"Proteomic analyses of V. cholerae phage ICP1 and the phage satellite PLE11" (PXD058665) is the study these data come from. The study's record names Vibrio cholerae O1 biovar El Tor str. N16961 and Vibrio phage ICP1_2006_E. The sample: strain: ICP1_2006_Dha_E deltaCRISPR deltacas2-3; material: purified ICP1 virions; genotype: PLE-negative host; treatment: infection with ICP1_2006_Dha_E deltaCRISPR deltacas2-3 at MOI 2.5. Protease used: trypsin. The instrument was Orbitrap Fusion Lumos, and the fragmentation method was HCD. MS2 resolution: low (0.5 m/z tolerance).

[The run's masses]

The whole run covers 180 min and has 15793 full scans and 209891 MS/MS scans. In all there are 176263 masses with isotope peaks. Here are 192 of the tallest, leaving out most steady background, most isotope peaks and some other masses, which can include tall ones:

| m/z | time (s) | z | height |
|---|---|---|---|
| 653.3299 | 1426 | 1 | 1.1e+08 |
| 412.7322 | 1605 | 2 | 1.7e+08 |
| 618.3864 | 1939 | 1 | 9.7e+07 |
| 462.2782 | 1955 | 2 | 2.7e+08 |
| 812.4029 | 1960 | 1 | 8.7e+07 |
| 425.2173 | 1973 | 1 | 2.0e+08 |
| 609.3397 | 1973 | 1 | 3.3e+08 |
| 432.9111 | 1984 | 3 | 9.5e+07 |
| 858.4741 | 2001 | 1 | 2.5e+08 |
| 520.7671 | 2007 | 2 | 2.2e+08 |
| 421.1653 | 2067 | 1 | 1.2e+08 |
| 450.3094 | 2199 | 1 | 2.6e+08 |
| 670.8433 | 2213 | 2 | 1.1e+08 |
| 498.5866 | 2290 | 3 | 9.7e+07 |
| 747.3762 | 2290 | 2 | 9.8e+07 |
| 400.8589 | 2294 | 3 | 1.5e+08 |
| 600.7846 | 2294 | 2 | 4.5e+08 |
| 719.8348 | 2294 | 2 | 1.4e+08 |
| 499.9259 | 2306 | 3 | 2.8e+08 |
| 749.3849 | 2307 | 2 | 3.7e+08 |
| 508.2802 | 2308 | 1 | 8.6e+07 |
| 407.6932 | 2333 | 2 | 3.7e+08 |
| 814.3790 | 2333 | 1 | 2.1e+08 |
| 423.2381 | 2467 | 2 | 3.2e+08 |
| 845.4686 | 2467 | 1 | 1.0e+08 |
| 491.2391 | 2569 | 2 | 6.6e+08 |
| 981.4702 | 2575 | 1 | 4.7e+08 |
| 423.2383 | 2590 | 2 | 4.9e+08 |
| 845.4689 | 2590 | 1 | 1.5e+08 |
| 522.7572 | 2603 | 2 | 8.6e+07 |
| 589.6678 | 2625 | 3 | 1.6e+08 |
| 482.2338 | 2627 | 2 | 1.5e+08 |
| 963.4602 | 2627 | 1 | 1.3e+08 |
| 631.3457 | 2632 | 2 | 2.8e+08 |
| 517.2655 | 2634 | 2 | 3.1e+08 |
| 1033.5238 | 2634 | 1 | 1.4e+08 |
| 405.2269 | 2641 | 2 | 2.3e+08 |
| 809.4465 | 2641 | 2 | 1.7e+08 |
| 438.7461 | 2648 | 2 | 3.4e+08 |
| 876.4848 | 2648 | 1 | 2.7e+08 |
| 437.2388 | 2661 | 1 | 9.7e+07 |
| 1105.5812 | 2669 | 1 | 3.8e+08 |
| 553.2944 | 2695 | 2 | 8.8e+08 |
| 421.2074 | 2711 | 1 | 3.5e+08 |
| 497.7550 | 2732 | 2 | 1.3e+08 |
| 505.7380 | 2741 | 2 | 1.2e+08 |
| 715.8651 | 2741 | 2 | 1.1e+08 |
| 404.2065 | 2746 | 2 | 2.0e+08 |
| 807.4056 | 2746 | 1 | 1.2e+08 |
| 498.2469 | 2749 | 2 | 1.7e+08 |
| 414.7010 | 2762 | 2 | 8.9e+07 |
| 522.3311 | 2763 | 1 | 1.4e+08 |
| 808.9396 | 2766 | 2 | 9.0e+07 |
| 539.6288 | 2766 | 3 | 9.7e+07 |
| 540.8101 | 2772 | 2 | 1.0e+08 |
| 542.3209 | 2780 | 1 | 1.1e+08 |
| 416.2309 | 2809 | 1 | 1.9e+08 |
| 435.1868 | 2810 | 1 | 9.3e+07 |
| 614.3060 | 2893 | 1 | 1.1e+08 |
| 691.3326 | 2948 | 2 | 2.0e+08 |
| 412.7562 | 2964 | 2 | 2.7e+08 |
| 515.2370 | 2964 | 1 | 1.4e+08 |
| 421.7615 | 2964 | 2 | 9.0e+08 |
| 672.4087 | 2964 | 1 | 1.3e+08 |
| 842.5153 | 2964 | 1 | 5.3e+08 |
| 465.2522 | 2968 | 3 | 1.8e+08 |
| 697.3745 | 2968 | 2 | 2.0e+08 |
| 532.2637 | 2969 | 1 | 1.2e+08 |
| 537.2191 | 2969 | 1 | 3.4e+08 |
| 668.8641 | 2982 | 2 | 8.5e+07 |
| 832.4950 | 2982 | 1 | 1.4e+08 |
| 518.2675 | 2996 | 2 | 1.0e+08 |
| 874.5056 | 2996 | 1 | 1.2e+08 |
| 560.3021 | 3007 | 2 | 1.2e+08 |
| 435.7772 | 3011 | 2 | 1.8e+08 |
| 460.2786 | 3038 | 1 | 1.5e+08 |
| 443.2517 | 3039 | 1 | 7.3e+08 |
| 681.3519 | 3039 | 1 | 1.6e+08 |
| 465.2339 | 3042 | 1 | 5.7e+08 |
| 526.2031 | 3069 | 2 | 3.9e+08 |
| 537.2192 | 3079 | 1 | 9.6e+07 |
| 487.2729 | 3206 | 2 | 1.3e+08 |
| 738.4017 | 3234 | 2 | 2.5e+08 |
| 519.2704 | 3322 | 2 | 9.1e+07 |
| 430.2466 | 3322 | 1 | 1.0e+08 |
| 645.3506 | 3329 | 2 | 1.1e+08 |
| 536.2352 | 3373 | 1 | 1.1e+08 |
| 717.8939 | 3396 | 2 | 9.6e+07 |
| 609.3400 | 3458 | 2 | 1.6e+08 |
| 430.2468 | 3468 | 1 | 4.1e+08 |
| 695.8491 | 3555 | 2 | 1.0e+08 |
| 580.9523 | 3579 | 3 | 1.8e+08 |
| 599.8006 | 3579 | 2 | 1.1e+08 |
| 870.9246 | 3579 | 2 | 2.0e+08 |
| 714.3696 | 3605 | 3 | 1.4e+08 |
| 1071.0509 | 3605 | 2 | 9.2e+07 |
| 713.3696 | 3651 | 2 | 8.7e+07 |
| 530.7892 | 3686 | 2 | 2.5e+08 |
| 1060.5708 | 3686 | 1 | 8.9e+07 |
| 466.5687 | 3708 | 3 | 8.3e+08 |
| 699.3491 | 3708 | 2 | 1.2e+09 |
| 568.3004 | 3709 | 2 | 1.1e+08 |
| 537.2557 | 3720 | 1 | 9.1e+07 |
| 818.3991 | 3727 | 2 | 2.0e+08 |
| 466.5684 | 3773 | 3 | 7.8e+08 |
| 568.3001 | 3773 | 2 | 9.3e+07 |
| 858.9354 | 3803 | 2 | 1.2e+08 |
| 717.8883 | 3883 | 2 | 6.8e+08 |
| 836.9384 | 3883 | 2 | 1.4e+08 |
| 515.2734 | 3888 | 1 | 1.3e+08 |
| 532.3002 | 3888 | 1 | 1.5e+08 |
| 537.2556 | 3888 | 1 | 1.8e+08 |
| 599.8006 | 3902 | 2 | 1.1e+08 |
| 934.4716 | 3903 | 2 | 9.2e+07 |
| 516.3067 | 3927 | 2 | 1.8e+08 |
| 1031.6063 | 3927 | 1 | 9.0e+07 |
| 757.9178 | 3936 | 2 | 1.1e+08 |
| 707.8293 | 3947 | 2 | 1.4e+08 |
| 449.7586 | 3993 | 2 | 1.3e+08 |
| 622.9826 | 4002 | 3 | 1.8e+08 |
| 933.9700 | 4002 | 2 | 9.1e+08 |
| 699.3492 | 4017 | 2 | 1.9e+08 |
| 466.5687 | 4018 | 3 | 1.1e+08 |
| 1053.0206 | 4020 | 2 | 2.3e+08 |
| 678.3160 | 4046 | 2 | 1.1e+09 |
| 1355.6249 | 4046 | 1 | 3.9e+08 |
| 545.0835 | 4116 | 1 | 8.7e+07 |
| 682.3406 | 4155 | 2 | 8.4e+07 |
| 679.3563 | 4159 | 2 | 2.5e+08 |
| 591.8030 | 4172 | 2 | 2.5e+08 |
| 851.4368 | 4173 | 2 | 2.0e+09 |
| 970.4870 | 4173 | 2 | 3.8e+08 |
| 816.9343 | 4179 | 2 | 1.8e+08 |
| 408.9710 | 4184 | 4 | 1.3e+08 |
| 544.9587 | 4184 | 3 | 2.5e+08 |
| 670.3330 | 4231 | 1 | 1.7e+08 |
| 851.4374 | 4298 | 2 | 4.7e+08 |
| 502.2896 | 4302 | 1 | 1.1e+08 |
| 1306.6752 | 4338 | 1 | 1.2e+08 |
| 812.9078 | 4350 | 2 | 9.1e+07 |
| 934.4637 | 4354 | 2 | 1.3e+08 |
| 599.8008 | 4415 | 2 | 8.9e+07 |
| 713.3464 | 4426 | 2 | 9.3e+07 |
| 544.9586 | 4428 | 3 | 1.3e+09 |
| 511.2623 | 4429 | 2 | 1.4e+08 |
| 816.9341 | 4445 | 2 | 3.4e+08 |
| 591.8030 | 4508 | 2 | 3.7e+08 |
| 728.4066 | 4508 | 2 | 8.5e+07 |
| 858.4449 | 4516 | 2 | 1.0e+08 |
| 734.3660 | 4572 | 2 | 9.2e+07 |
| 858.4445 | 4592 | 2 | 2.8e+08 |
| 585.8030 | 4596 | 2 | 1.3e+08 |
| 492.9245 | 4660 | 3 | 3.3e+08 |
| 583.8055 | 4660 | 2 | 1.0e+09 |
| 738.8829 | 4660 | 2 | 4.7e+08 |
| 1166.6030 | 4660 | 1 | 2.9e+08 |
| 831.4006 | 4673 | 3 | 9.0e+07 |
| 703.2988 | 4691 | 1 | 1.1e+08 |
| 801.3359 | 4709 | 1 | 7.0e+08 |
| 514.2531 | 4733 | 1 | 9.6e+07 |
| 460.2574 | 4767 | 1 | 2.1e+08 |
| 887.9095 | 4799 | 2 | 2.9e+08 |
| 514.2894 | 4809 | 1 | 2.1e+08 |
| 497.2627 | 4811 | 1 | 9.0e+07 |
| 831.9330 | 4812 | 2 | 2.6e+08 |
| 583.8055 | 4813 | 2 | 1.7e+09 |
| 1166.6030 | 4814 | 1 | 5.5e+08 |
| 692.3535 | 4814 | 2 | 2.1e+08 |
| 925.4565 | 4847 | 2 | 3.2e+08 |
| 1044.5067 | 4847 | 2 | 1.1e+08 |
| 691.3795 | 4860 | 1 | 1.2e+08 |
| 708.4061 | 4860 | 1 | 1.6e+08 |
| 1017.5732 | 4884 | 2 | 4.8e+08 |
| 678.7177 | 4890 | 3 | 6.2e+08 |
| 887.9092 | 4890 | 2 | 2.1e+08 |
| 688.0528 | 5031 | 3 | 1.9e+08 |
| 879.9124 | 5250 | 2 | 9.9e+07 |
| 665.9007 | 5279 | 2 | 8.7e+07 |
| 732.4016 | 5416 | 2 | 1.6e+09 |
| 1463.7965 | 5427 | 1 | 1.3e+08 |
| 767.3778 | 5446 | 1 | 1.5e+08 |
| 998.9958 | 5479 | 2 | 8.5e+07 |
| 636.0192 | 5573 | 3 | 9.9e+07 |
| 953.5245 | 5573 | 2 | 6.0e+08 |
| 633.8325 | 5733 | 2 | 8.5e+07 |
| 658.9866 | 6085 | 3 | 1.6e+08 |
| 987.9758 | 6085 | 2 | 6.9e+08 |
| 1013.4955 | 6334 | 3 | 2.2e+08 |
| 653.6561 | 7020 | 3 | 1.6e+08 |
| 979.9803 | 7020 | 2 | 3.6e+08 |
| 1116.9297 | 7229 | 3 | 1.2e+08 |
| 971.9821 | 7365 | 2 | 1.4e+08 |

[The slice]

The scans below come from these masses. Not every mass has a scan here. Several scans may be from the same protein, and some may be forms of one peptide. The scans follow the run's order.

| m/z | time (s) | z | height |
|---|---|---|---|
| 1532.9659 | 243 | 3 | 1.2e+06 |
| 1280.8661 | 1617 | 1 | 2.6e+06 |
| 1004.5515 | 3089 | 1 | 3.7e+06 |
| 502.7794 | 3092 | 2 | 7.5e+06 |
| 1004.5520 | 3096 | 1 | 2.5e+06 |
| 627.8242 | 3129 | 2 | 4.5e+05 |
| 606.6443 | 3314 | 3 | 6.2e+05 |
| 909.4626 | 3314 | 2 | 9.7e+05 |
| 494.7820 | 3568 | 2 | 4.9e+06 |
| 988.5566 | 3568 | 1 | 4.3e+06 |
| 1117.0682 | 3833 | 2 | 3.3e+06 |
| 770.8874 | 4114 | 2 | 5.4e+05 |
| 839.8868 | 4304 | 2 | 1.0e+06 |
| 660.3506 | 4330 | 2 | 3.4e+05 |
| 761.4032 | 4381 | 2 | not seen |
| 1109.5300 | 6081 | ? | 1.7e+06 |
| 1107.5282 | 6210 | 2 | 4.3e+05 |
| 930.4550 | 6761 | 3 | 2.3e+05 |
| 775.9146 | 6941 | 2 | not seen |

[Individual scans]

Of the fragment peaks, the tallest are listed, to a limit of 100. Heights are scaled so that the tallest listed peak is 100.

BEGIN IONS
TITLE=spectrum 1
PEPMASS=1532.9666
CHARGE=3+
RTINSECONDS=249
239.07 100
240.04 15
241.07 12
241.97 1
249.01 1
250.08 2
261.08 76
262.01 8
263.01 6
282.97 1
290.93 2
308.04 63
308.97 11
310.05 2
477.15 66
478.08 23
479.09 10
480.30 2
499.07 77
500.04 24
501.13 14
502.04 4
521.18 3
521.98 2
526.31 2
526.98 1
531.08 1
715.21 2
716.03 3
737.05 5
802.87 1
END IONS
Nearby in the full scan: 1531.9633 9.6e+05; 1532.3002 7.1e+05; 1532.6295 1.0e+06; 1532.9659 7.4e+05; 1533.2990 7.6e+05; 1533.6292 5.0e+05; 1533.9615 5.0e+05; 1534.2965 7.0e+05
Suggested sequence: unassigned

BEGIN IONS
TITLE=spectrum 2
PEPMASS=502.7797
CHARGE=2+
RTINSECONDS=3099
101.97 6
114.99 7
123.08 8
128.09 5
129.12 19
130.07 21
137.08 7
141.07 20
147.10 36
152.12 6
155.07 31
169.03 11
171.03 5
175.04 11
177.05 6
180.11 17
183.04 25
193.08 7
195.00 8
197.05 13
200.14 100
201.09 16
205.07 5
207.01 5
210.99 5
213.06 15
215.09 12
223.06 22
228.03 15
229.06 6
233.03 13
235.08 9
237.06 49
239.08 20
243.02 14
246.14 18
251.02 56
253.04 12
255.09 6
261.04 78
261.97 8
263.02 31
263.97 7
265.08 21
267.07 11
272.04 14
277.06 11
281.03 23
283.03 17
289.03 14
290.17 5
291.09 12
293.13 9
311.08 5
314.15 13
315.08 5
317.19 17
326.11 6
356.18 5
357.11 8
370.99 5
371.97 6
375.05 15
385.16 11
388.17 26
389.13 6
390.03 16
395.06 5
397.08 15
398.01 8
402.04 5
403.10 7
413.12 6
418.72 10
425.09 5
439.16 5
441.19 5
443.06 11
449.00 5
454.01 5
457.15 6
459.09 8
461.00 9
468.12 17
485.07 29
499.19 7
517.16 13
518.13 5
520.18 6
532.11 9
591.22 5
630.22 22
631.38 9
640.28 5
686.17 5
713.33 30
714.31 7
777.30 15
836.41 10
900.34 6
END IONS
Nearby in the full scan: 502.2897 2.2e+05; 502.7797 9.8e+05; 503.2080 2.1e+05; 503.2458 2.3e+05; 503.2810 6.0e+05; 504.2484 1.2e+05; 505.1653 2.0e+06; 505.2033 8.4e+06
Suggested sequence: NIM(ox)LEAAVK [near certain, 99%]
Peak identities: 200.14 -> a(2) | 147.10 -> y(1) | 388.17 -> y(4) | 630.22 -> y(6) | 130.07 -> y(1)-NH3 | 129.12 -> y(1)-H2O | 246.14 -> y(2) | 317.19 -> y(3) | 375.05 -> b(3) | 228.03 -> b(2) | 777.30 -> y(7) | 517.16 -> y(5) | 631.38 -> y(6)+i | 357.11 -> b(3)-H2O | 499.19 -> y(5)-H2O | 389.13 -> y(4)+i | 518.13 -> y(5)+i | 210.99 -> b(2)-NH3

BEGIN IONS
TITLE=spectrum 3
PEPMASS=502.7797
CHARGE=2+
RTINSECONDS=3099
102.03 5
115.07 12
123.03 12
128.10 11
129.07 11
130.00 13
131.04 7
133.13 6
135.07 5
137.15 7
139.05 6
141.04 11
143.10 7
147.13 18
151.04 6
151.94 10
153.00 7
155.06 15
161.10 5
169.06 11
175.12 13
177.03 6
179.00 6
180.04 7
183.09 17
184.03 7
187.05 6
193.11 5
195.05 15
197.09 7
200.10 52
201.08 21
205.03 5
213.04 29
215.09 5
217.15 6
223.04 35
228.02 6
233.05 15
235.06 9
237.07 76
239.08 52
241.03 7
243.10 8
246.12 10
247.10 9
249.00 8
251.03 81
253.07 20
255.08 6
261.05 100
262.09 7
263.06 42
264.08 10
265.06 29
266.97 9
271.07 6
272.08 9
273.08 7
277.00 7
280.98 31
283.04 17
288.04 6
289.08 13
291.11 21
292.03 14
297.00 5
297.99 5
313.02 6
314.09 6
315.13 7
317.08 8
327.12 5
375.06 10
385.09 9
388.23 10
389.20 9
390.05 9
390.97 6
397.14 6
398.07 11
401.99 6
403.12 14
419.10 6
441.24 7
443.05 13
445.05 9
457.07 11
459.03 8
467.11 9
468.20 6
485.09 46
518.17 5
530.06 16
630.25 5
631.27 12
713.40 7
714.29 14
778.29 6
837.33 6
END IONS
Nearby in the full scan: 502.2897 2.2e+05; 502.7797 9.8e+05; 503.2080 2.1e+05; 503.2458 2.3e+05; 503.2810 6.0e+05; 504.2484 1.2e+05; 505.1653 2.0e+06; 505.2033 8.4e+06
The same precursor as scan 2 and at about the same time. Recurring here: scan 2's b(3), y(1), y(2), y(3) and y(4).
Suggested sequence: NIM(ox)LEAAVK [very likely, 90%]
Peak identities: 200.10 -> a(2) | 147.13 -> y(1) | 130.00 -> y(1)-NH3 | 129.07 -> y(1)-H2O | 375.06 -> b(3) | 246.12 -> y(2) | 388.23 -> y(4) | 317.08 -> y(3)

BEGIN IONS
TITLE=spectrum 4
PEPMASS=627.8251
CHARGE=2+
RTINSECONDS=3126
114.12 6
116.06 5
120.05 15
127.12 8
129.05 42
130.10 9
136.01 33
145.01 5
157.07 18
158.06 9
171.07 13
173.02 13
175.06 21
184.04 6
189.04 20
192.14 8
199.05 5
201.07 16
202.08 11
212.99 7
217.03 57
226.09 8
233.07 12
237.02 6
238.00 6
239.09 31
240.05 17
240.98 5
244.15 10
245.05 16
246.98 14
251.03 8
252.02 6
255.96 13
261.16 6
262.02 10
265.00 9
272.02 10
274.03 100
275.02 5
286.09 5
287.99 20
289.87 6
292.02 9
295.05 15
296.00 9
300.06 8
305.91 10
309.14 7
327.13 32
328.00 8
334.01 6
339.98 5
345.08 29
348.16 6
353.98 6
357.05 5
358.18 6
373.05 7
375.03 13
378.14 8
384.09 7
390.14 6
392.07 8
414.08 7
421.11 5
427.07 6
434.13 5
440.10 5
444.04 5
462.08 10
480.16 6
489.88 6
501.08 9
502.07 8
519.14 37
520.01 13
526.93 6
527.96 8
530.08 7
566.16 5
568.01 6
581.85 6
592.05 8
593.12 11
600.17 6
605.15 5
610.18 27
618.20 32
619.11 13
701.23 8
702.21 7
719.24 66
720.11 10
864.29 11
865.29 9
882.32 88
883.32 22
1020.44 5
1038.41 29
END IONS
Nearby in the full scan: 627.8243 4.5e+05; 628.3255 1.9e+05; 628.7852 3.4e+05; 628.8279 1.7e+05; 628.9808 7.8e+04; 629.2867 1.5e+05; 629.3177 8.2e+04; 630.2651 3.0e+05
Suggested sequence: TDGVYTVGSISR [near certain, 99%]
Peak identities: 274.03 -> b(3) | 882.32 -> y(8) | 719.24 -> y(7) | 217.03 -> b(2) | 519.14 -> y(5) | 136.01 -> immonium Y | 618.20 -> y(6) | 345.08 -> a(4) | 1038.41 -> y(10) | 883.32 -> y(8)+i | 175.06 -> y(1) | 189.04 -> a(2) | 157.07 -> y(1)-H2O | 520.01 -> y(5)+i | 375.03 -> y(3) | 255.96 -> b(3)-H2O | 864.29 -> y(8)-H2O | 720.11 -> y(7)+i | 262.02 -> y(2) | 462.08 -> y(4) | 701.23 -> y(7)-H2O | 373.05 -> b(4) | 600.17 -> y(6)-H2O | 444.04 -> y(4)-H2O | 357.05 -> y(3)-H2O | 199.05 -> b(2)-H2O | 1020.44 -> y(10)-H2O

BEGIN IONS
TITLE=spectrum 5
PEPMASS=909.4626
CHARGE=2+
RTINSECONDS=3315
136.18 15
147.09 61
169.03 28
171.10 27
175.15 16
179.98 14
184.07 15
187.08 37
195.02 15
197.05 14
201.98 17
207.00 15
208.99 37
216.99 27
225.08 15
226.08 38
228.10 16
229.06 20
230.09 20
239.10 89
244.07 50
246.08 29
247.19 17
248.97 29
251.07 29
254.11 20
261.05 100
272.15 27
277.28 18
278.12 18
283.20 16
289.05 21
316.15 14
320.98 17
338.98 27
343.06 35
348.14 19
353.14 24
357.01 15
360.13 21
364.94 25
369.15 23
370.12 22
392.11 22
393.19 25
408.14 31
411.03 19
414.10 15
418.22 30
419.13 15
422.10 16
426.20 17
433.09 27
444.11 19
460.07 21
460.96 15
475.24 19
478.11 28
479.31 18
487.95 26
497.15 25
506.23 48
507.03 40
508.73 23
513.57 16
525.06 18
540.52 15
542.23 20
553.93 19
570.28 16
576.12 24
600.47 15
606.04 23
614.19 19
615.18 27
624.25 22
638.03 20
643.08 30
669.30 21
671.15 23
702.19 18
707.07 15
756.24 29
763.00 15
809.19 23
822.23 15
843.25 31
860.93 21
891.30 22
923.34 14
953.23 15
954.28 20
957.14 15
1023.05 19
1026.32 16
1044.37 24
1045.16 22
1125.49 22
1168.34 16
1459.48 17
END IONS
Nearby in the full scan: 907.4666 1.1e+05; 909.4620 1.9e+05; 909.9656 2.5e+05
Suggested sequence: IGGDYIHSNSVVTDVNK [near certain, 99%]
Peak identities: 261.05 -> y(2) | 147.09 -> y(1) | 244.07 -> y(2)-NH3 | 506.23 -> b(5) | 343.06 -> b(4) | 843.25 -> b(8) | 756.24 -> b(7) | 478.11 -> a(5) | 171.10 -> b(2) | 576.12 -> y(5) | 1044.37 -> b(10) | 1125.49 -> b(11)-H2O | 360.13 -> y(3) | 475.24 -> y(4) | 228.10 -> b(3) | 1026.32 -> b(10)-H2O | 136.18 -> immonium Y | 600.47 -> y(11)²⁺

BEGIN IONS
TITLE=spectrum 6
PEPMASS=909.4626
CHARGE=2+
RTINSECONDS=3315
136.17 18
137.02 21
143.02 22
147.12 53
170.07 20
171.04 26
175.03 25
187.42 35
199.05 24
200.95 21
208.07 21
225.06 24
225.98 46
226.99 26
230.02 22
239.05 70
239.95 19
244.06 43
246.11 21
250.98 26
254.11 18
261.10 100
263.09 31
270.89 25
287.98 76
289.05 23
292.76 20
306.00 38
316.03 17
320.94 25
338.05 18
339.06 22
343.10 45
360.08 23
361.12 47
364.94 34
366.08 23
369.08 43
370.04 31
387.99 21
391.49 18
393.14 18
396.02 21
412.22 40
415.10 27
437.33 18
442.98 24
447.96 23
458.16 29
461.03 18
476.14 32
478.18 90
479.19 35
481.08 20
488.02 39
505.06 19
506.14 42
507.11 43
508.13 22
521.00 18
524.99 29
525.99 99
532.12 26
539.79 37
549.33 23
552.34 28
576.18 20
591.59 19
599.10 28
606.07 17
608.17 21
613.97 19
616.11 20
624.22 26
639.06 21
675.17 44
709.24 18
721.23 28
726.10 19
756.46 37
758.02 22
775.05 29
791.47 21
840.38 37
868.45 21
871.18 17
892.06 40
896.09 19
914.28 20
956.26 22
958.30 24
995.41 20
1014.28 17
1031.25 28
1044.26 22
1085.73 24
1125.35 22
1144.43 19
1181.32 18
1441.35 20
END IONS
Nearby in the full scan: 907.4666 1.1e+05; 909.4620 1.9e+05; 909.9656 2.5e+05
Same precursor as scan 5 and at about the same time. The peaks in common include scan 5's b(2), b(4), b(5), b(7), y(1), y(2), y(3) and y(5).
Suggested sequence: IGGDYIHSNSVVTDVNK [near certain, 99%]
Peak identities: 261.10 -> y(2) | 478.18 -> a(5) | 147.12 -> y(1) | 343.10 -> b(4) | 675.17 -> y(6) | 244.06 -> y(2)-NH3 | 506.14 -> b(5) | 756.46 -> b(7) | 458.16 -> y(4)-NH3 | 171.04 -> b(2) | 360.08 -> y(3) | 143.02 -> a(2) | 576.18 -> y(5) | 136.17 -> immonium Y

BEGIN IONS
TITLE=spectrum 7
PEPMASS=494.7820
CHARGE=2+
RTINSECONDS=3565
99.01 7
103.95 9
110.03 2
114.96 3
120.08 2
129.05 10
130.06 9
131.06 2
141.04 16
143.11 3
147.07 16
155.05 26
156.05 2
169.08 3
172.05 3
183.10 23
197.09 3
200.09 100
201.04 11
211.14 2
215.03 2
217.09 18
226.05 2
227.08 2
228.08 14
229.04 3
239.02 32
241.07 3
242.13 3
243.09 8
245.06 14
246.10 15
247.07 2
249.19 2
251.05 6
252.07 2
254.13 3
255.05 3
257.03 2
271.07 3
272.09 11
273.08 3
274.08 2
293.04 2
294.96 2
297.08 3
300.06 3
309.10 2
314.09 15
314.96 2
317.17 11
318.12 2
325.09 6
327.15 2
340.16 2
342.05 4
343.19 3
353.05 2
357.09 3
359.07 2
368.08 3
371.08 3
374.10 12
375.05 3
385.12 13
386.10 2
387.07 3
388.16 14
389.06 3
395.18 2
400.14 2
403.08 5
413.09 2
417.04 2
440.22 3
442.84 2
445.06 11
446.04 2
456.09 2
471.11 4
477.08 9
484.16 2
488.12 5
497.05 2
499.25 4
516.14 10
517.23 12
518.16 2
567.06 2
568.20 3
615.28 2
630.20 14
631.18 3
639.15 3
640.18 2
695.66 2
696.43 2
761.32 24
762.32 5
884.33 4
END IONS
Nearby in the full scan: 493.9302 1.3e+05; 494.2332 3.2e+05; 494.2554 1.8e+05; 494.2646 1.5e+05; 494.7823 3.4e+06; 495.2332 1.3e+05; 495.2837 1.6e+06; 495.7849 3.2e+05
Against scan 2, this peptide measures about 16.00 Da lighter. Shared peaks include that scan's b(2), y(1), y(2), y(3), y(4), y(5) and y(6). Shifted by that mass: that scan's b(3) to 359.07, y(7) to 761.32.
Suggested sequence: NIMLEAAVK [near certain, 99%]
Peak identities: 200.09 -> a(2) | 761.32 -> y(7) | 147.07 -> y(1) | 246.10 -> y(2) | 388.16 -> y(4) | 228.08 -> b(2) | 630.20 -> y(6) | 517.23 -> y(5) | 317.17 -> y(3) | 129.05 -> y(1)-H2O | 103.95 -> immonium M | 762.32 -> y(7)+i | 499.25 -> y(5)-H2O | 342.05 -> b(3)-NH3 | 631.18 -> y(6)+i | 389.06 -> y(4)+i | 359.07 -> b(3) | 518.16 -> y(5)+i

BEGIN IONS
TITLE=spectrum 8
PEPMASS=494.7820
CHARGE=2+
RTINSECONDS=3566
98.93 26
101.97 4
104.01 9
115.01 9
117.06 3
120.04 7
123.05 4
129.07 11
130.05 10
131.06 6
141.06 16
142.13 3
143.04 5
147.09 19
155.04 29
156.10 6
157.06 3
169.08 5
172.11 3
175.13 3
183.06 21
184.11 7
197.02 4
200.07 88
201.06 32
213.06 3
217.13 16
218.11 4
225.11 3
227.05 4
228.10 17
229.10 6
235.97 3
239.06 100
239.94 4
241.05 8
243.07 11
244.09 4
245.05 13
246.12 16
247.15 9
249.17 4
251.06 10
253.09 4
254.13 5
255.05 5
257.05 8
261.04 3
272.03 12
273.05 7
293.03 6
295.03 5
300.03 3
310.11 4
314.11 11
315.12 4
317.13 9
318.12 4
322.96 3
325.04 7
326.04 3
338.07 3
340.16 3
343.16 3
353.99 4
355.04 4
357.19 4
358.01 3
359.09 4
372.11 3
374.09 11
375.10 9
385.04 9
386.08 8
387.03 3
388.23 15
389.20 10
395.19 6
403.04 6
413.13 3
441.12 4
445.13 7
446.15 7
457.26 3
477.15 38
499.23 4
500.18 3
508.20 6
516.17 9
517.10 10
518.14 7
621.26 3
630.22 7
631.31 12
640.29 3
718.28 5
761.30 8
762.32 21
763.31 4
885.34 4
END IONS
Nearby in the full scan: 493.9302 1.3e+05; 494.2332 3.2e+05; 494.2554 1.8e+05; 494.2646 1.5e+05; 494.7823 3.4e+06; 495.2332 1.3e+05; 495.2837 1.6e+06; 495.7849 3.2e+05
The same precursor as scan 7 and at about the same time. Recurring here: that scan's b(2), b(3), y(1), y(2), y(3), y(4) and y(7).
Suggested sequence: NIMLEAAVK [near certain, 99%]
Peak identities: 200.07 -> a(2) | 147.09 -> y(1) | 228.10 -> b(2) | 246.12 -> y(2) | 388.23 -> y(4) | 129.07 -> y(1)-H2O | 104.01 -> immonium M | 317.13 -> y(3) | 761.30 -> y(7) | 359.09 -> b(3) | 499.23 -> y(5)-H2O

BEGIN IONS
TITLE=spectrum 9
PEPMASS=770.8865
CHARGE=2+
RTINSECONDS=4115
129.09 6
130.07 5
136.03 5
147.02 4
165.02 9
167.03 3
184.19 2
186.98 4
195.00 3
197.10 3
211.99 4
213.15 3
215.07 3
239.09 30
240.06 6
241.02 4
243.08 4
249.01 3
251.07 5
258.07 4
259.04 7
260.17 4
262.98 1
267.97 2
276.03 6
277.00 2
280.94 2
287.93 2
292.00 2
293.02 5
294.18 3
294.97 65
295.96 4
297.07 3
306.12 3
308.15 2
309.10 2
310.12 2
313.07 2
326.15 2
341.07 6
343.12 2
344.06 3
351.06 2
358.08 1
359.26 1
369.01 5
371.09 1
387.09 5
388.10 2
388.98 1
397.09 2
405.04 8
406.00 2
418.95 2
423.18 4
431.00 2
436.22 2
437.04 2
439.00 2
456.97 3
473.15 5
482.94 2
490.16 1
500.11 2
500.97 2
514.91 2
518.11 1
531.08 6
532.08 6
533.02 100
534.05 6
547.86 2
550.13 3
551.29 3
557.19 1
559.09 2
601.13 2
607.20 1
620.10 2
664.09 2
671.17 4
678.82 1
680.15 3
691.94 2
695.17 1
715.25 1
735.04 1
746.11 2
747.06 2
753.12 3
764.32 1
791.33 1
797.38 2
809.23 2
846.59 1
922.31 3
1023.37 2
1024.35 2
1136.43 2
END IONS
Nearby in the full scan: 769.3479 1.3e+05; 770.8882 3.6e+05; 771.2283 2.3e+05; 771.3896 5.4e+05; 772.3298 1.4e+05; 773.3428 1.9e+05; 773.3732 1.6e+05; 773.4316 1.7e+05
Suggested sequence: M(ox)QELTLEEQYIK [very likely, 90%]
Peak identities: 533.02 -> y(4)-H2O | 259.04 -> b(2)-NH3 | 276.03 -> b(2) | 129.09 -> y(1)-H2O | 534.05 -> y(4)-H2O+i | 136.03 -> immonium Y | 387.09 -> b(3)-H2O | 258.07 -> b(2)-H2O | 147.02 -> y(1) | 243.08 -> y(2)-NH3 | 423.18 -> y(3) | 922.31 -> y(7) | 601.13 -> b(5)-H2O | 500.11 -> b(4)-H2O | 1023.37 -> y(8) | 809.23 -> y(6) | 1024.35 -> y(8)+i

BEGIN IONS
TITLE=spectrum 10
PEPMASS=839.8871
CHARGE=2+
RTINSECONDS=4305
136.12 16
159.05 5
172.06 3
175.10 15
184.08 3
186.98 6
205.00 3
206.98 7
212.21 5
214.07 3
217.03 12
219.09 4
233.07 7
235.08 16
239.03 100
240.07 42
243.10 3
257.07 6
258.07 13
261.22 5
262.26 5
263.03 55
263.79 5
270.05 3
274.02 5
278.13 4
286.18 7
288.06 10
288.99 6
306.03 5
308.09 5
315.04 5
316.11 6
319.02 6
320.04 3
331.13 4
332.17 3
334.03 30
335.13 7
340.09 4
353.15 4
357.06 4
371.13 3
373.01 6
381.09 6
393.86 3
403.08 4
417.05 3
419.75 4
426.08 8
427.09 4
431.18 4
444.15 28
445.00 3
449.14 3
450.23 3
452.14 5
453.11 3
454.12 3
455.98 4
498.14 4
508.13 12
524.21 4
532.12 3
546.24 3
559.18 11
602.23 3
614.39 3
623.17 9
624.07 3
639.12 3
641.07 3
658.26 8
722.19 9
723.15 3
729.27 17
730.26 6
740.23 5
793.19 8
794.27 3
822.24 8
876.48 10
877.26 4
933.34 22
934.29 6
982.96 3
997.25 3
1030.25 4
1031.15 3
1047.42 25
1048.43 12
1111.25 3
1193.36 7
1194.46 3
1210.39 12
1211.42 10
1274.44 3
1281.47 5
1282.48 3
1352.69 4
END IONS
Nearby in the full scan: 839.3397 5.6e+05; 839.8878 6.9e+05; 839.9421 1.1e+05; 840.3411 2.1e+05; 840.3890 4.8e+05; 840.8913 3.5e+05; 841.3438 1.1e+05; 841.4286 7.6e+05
Suggested sequence: FDAAYNGFAVDSM(ox)VR [near certain, 99%]
Peak identities: 263.03 -> b(2) | 334.03 -> b(3) | 136.12 -> immonium Y | 235.08 -> a(2) | 175.10 -> y(1) | 508.13 -> y(4) | 722.19 -> y(6) or b(7)-NH3 | 623.17 -> y(5) | 316.11 -> b(3)-H2O | 257.07 -> y(2)-NH3 | 306.03 -> a(3) | 274.02 -> y(2) | 403.08 -> y(3)-H2O | 624.07 -> y(5)+i | 1274.44 -> y(11)

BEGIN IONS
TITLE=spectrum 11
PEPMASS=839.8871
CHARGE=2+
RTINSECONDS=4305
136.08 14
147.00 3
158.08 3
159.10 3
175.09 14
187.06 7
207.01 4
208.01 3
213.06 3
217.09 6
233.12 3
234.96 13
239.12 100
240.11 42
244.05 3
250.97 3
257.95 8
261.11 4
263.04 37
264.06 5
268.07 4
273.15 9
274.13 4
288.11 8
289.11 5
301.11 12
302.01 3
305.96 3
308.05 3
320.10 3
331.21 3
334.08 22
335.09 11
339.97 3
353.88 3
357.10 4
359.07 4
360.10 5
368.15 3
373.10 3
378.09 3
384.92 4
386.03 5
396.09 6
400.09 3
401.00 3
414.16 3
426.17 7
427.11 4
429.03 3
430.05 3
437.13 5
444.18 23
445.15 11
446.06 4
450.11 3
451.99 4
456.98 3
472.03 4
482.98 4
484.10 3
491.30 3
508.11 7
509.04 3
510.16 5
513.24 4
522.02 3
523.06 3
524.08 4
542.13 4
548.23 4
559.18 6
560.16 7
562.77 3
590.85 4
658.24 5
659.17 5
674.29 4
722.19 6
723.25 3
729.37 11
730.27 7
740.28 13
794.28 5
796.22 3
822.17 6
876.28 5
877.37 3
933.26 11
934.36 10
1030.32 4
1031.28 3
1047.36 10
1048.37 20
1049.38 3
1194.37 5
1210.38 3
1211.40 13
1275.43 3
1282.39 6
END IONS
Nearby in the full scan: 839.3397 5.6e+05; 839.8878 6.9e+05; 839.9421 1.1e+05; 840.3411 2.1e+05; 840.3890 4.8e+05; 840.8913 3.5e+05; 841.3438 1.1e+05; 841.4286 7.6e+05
The same precursor as scan 10 and at about the same time. Recurring here: that scan's b(2), b(3), y(1) and y(4).
Suggested sequence: FDAAYNGFAVDSM(ox)VR [very likely, 90%]
Peak identities: 263.04 -> b(2) | 334.08 -> b(3) | 136.08 -> immonium Y | 175.09 -> y(1) | 234.96 -> a(2) | 508.11 -> y(4) | 158.08 -> y(1)-NH3 | 509.04 -> y(4)+i

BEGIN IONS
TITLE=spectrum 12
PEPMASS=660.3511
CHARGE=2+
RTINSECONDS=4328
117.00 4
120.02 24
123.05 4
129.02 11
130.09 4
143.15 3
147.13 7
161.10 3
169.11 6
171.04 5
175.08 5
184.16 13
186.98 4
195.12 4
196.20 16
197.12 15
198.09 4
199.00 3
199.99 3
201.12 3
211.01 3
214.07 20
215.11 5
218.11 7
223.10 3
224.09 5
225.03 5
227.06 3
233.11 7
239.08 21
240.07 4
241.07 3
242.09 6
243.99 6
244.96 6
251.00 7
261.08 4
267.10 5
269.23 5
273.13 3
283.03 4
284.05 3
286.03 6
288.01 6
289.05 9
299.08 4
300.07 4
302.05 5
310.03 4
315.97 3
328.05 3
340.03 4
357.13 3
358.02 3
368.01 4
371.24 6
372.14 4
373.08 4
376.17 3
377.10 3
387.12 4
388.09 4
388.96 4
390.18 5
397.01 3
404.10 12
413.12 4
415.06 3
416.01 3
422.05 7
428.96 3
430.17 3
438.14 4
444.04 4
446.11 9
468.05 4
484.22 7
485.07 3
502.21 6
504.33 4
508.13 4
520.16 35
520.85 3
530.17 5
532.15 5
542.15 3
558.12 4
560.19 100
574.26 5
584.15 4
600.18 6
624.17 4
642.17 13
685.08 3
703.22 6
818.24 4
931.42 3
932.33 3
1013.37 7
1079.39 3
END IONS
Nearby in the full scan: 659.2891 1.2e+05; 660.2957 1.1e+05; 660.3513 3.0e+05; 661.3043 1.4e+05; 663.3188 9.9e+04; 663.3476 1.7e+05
Suggested sequence: QIFLDEGIDAAK [near certain, 99%]
Peak identities: 120.02 -> immonium F | 214.07 -> a(2) | 404.10 -> y(4) | 129.02 -> y(1)-H2O | 289.05 -> y(3) | 218.11 -> y(2) | 1013.37 -> b(9)-H2O | 147.13 -> y(1) | 484.22 -> b(4)-H2O | 502.21 -> b(4) | 242.09 -> b(2) | 703.22 -> y(7) | 600.18 -> b(5)-NH3 | 224.09 -> b(2)-H2O | 574.26 -> y(6) | 387.12 -> y(4)-NH3 | 818.24 -> y(8) | 931.42 -> y(9)

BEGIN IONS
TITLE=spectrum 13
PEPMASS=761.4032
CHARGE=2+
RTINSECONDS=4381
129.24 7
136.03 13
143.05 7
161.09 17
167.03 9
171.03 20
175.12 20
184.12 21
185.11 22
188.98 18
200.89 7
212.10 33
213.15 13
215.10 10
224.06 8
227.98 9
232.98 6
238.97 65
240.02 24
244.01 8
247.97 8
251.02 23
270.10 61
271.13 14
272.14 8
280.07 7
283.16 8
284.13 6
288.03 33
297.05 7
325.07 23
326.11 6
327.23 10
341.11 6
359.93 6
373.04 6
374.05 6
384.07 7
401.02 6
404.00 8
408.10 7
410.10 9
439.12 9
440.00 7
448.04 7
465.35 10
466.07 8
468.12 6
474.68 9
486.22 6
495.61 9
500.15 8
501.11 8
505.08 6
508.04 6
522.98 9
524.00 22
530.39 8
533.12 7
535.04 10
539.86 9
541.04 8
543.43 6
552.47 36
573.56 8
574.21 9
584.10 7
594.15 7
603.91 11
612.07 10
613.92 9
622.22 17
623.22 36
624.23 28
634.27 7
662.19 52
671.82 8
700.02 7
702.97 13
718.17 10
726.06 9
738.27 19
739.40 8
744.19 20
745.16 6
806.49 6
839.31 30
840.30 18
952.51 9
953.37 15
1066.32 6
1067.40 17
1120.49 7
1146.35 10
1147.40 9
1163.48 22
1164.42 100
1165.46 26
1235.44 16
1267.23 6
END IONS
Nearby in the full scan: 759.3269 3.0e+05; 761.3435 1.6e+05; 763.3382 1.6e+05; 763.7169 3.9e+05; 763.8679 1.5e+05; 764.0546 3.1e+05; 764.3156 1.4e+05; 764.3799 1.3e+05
Suggested sequence: STVAPNITDALYTR [near certain, 99%]
Peak identities: 270.10 -> b(3)-H2O | 623.22 -> y(5) | 288.03 -> b(3) | 839.31 -> y(7) | 1163.48 -> y(10) | 171.03 -> b(2)-H2O | 175.12 -> y(1) | 738.27 -> y(6) | 188.98 -> b(2) | 840.30 -> y(7)+i | 161.09 -> a(2) | 953.37 -> b(10)-NH3 | 136.03 -> immonium Y | 952.51 -> y(8) or b(10)-H2O | 439.12 -> y(3) | 739.40 -> y(6)+i | 341.11 -> b(4)-H2O

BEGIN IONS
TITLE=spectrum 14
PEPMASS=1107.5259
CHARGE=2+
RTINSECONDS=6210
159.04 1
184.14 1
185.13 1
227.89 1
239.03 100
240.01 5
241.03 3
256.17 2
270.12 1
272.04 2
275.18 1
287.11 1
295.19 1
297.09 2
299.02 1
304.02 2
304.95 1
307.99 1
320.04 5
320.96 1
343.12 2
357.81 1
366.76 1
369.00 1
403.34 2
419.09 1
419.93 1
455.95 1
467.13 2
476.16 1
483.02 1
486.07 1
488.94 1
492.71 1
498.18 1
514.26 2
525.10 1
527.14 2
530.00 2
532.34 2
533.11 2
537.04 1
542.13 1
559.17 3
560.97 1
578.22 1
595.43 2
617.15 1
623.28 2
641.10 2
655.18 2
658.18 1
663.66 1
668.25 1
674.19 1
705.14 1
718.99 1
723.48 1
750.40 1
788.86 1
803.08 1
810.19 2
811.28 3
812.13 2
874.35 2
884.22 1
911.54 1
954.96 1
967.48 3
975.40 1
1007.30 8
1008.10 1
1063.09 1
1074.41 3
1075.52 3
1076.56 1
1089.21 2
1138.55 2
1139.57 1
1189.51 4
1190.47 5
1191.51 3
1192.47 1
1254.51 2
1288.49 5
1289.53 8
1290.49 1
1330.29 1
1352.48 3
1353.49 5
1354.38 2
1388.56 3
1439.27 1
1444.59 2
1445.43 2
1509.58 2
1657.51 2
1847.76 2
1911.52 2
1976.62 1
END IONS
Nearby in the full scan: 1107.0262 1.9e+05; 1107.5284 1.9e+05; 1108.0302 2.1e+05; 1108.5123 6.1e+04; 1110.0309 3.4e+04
Suggested sequence: none found

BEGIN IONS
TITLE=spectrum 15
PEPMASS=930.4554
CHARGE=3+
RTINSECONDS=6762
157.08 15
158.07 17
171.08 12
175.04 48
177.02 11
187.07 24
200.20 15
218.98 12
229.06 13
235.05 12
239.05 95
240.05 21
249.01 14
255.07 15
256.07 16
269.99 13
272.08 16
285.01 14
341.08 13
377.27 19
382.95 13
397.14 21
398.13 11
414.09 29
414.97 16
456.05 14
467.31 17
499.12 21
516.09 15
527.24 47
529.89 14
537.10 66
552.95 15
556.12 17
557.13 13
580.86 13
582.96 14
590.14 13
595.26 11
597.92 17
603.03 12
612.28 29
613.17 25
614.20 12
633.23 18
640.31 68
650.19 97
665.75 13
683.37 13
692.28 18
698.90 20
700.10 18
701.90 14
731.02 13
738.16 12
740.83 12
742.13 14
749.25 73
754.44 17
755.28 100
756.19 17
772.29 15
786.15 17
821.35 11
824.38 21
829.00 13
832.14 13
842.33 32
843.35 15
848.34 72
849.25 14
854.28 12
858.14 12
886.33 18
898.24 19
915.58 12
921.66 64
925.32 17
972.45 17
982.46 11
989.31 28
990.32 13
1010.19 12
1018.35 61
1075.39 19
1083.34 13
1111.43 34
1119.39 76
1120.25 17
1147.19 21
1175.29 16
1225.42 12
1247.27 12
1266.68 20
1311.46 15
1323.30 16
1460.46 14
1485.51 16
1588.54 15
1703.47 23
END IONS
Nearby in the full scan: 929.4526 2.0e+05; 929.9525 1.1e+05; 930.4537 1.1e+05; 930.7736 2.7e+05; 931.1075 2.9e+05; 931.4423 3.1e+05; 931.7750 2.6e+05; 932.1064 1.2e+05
Suggested sequence: RVDGILVM(ox)C(cam)SDLTQELQDMLDGHK [long shot, 25%] / RVDGILVMC(cam)SDLTQELQDM(ox)LDGHK [long shot, 15%]
Peak identities (best match): 1111.43 -> b(19)²⁺ | 377.27 -> b(7)²⁺ | 925.32 -> y(8)-H2O | 256.07 -> b(2) | 456.05 -> y(4) | 341.08 -> y(3) | 683.37 -> y(6)-NH3 | 1225.42 -> b(21)²⁺

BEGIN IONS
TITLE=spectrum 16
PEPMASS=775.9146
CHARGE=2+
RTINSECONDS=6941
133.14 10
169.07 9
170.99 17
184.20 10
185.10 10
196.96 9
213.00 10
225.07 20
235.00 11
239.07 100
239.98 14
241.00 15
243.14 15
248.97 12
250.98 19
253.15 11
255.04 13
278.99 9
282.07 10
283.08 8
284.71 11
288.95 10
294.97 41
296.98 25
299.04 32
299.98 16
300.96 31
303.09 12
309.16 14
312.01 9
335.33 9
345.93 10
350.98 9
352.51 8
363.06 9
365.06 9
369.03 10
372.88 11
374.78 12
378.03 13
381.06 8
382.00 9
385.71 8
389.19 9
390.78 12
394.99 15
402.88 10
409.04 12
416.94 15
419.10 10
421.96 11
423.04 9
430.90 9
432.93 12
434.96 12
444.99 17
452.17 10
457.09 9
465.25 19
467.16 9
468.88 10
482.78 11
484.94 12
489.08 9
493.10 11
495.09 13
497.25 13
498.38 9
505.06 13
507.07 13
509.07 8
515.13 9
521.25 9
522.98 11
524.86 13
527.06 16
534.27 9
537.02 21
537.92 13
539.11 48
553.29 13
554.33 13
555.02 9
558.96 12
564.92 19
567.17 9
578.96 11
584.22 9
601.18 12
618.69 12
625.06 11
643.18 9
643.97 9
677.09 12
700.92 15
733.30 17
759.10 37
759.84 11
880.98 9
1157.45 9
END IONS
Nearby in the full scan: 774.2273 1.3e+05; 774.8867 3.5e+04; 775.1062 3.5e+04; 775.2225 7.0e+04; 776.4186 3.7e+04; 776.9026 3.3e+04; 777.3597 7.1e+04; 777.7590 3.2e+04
Suggested sequence: unidentified

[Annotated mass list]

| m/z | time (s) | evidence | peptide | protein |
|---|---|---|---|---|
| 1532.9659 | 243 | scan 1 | unknown | - |
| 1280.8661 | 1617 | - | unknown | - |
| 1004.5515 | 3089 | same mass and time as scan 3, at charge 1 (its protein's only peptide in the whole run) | NIM(ox)LEAAVK | ORF92 (rests on one peptide) |
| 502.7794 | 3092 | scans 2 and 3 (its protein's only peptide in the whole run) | NIM(ox)LEAAVK | ORF92 (rests on one peptide) |
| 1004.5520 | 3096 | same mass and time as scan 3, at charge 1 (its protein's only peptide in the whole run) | NIM(ox)LEAAVK | ORF92 (rests on one peptide) |
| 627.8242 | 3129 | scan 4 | TDGVYTVGSISR | DUF3466 family protein (Q9KRZ8) |
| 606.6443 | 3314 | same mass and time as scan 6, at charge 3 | IGGDYIHSNSVVTDVNK | DUF3466 family protein (Q9KRZ8) |
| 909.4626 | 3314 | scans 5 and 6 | IGGDYIHSNSVVTDVNK | DUF3466 family protein (Q9KRZ8) |
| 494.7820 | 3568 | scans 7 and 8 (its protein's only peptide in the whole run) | NIMLEAAVK | ORF92 (rests on one peptide) |
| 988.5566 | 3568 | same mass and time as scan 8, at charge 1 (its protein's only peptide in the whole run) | NIMLEAAVK | ORF92 (rests on one peptide) |
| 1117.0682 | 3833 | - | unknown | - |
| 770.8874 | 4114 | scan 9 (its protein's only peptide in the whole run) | M(ox)QELTLEEQYIK | ORF198 (rests on one peptide) |
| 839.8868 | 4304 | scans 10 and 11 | FDAAYNGFAVDSM(ox)VR | dsbA |
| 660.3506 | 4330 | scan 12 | QIFLDEGIDAAK | dsbA |
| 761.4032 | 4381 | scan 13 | STVAPNITDALYTR | DUF3466 family protein (Q9KRZ8) |
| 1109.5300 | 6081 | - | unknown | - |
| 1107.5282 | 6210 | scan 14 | unknown | - |
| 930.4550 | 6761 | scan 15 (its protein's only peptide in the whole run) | RVDGILVM(ox)C(cam)SDLTQELQDMLDGHK (only a guess) | purR, if the peptide is right (rests on one peptide) |
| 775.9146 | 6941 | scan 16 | unknown | - |

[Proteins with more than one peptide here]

- Scans 4, 5, 6 and 13: 3 peptides of DUF3466 family protein (VC_1485, Q9KRZ8, Vibrio cholerae). These scans cover residues 204-217, 221-232 and 334-350 of its 564 residues.
- Scans 10, 11 and 12: 2 peptides of Thiol:disulfide interchange protein DsbA (dsbA, P32557, Vibrio cholerae). These scans cover residues 127-153 of its 200 residues.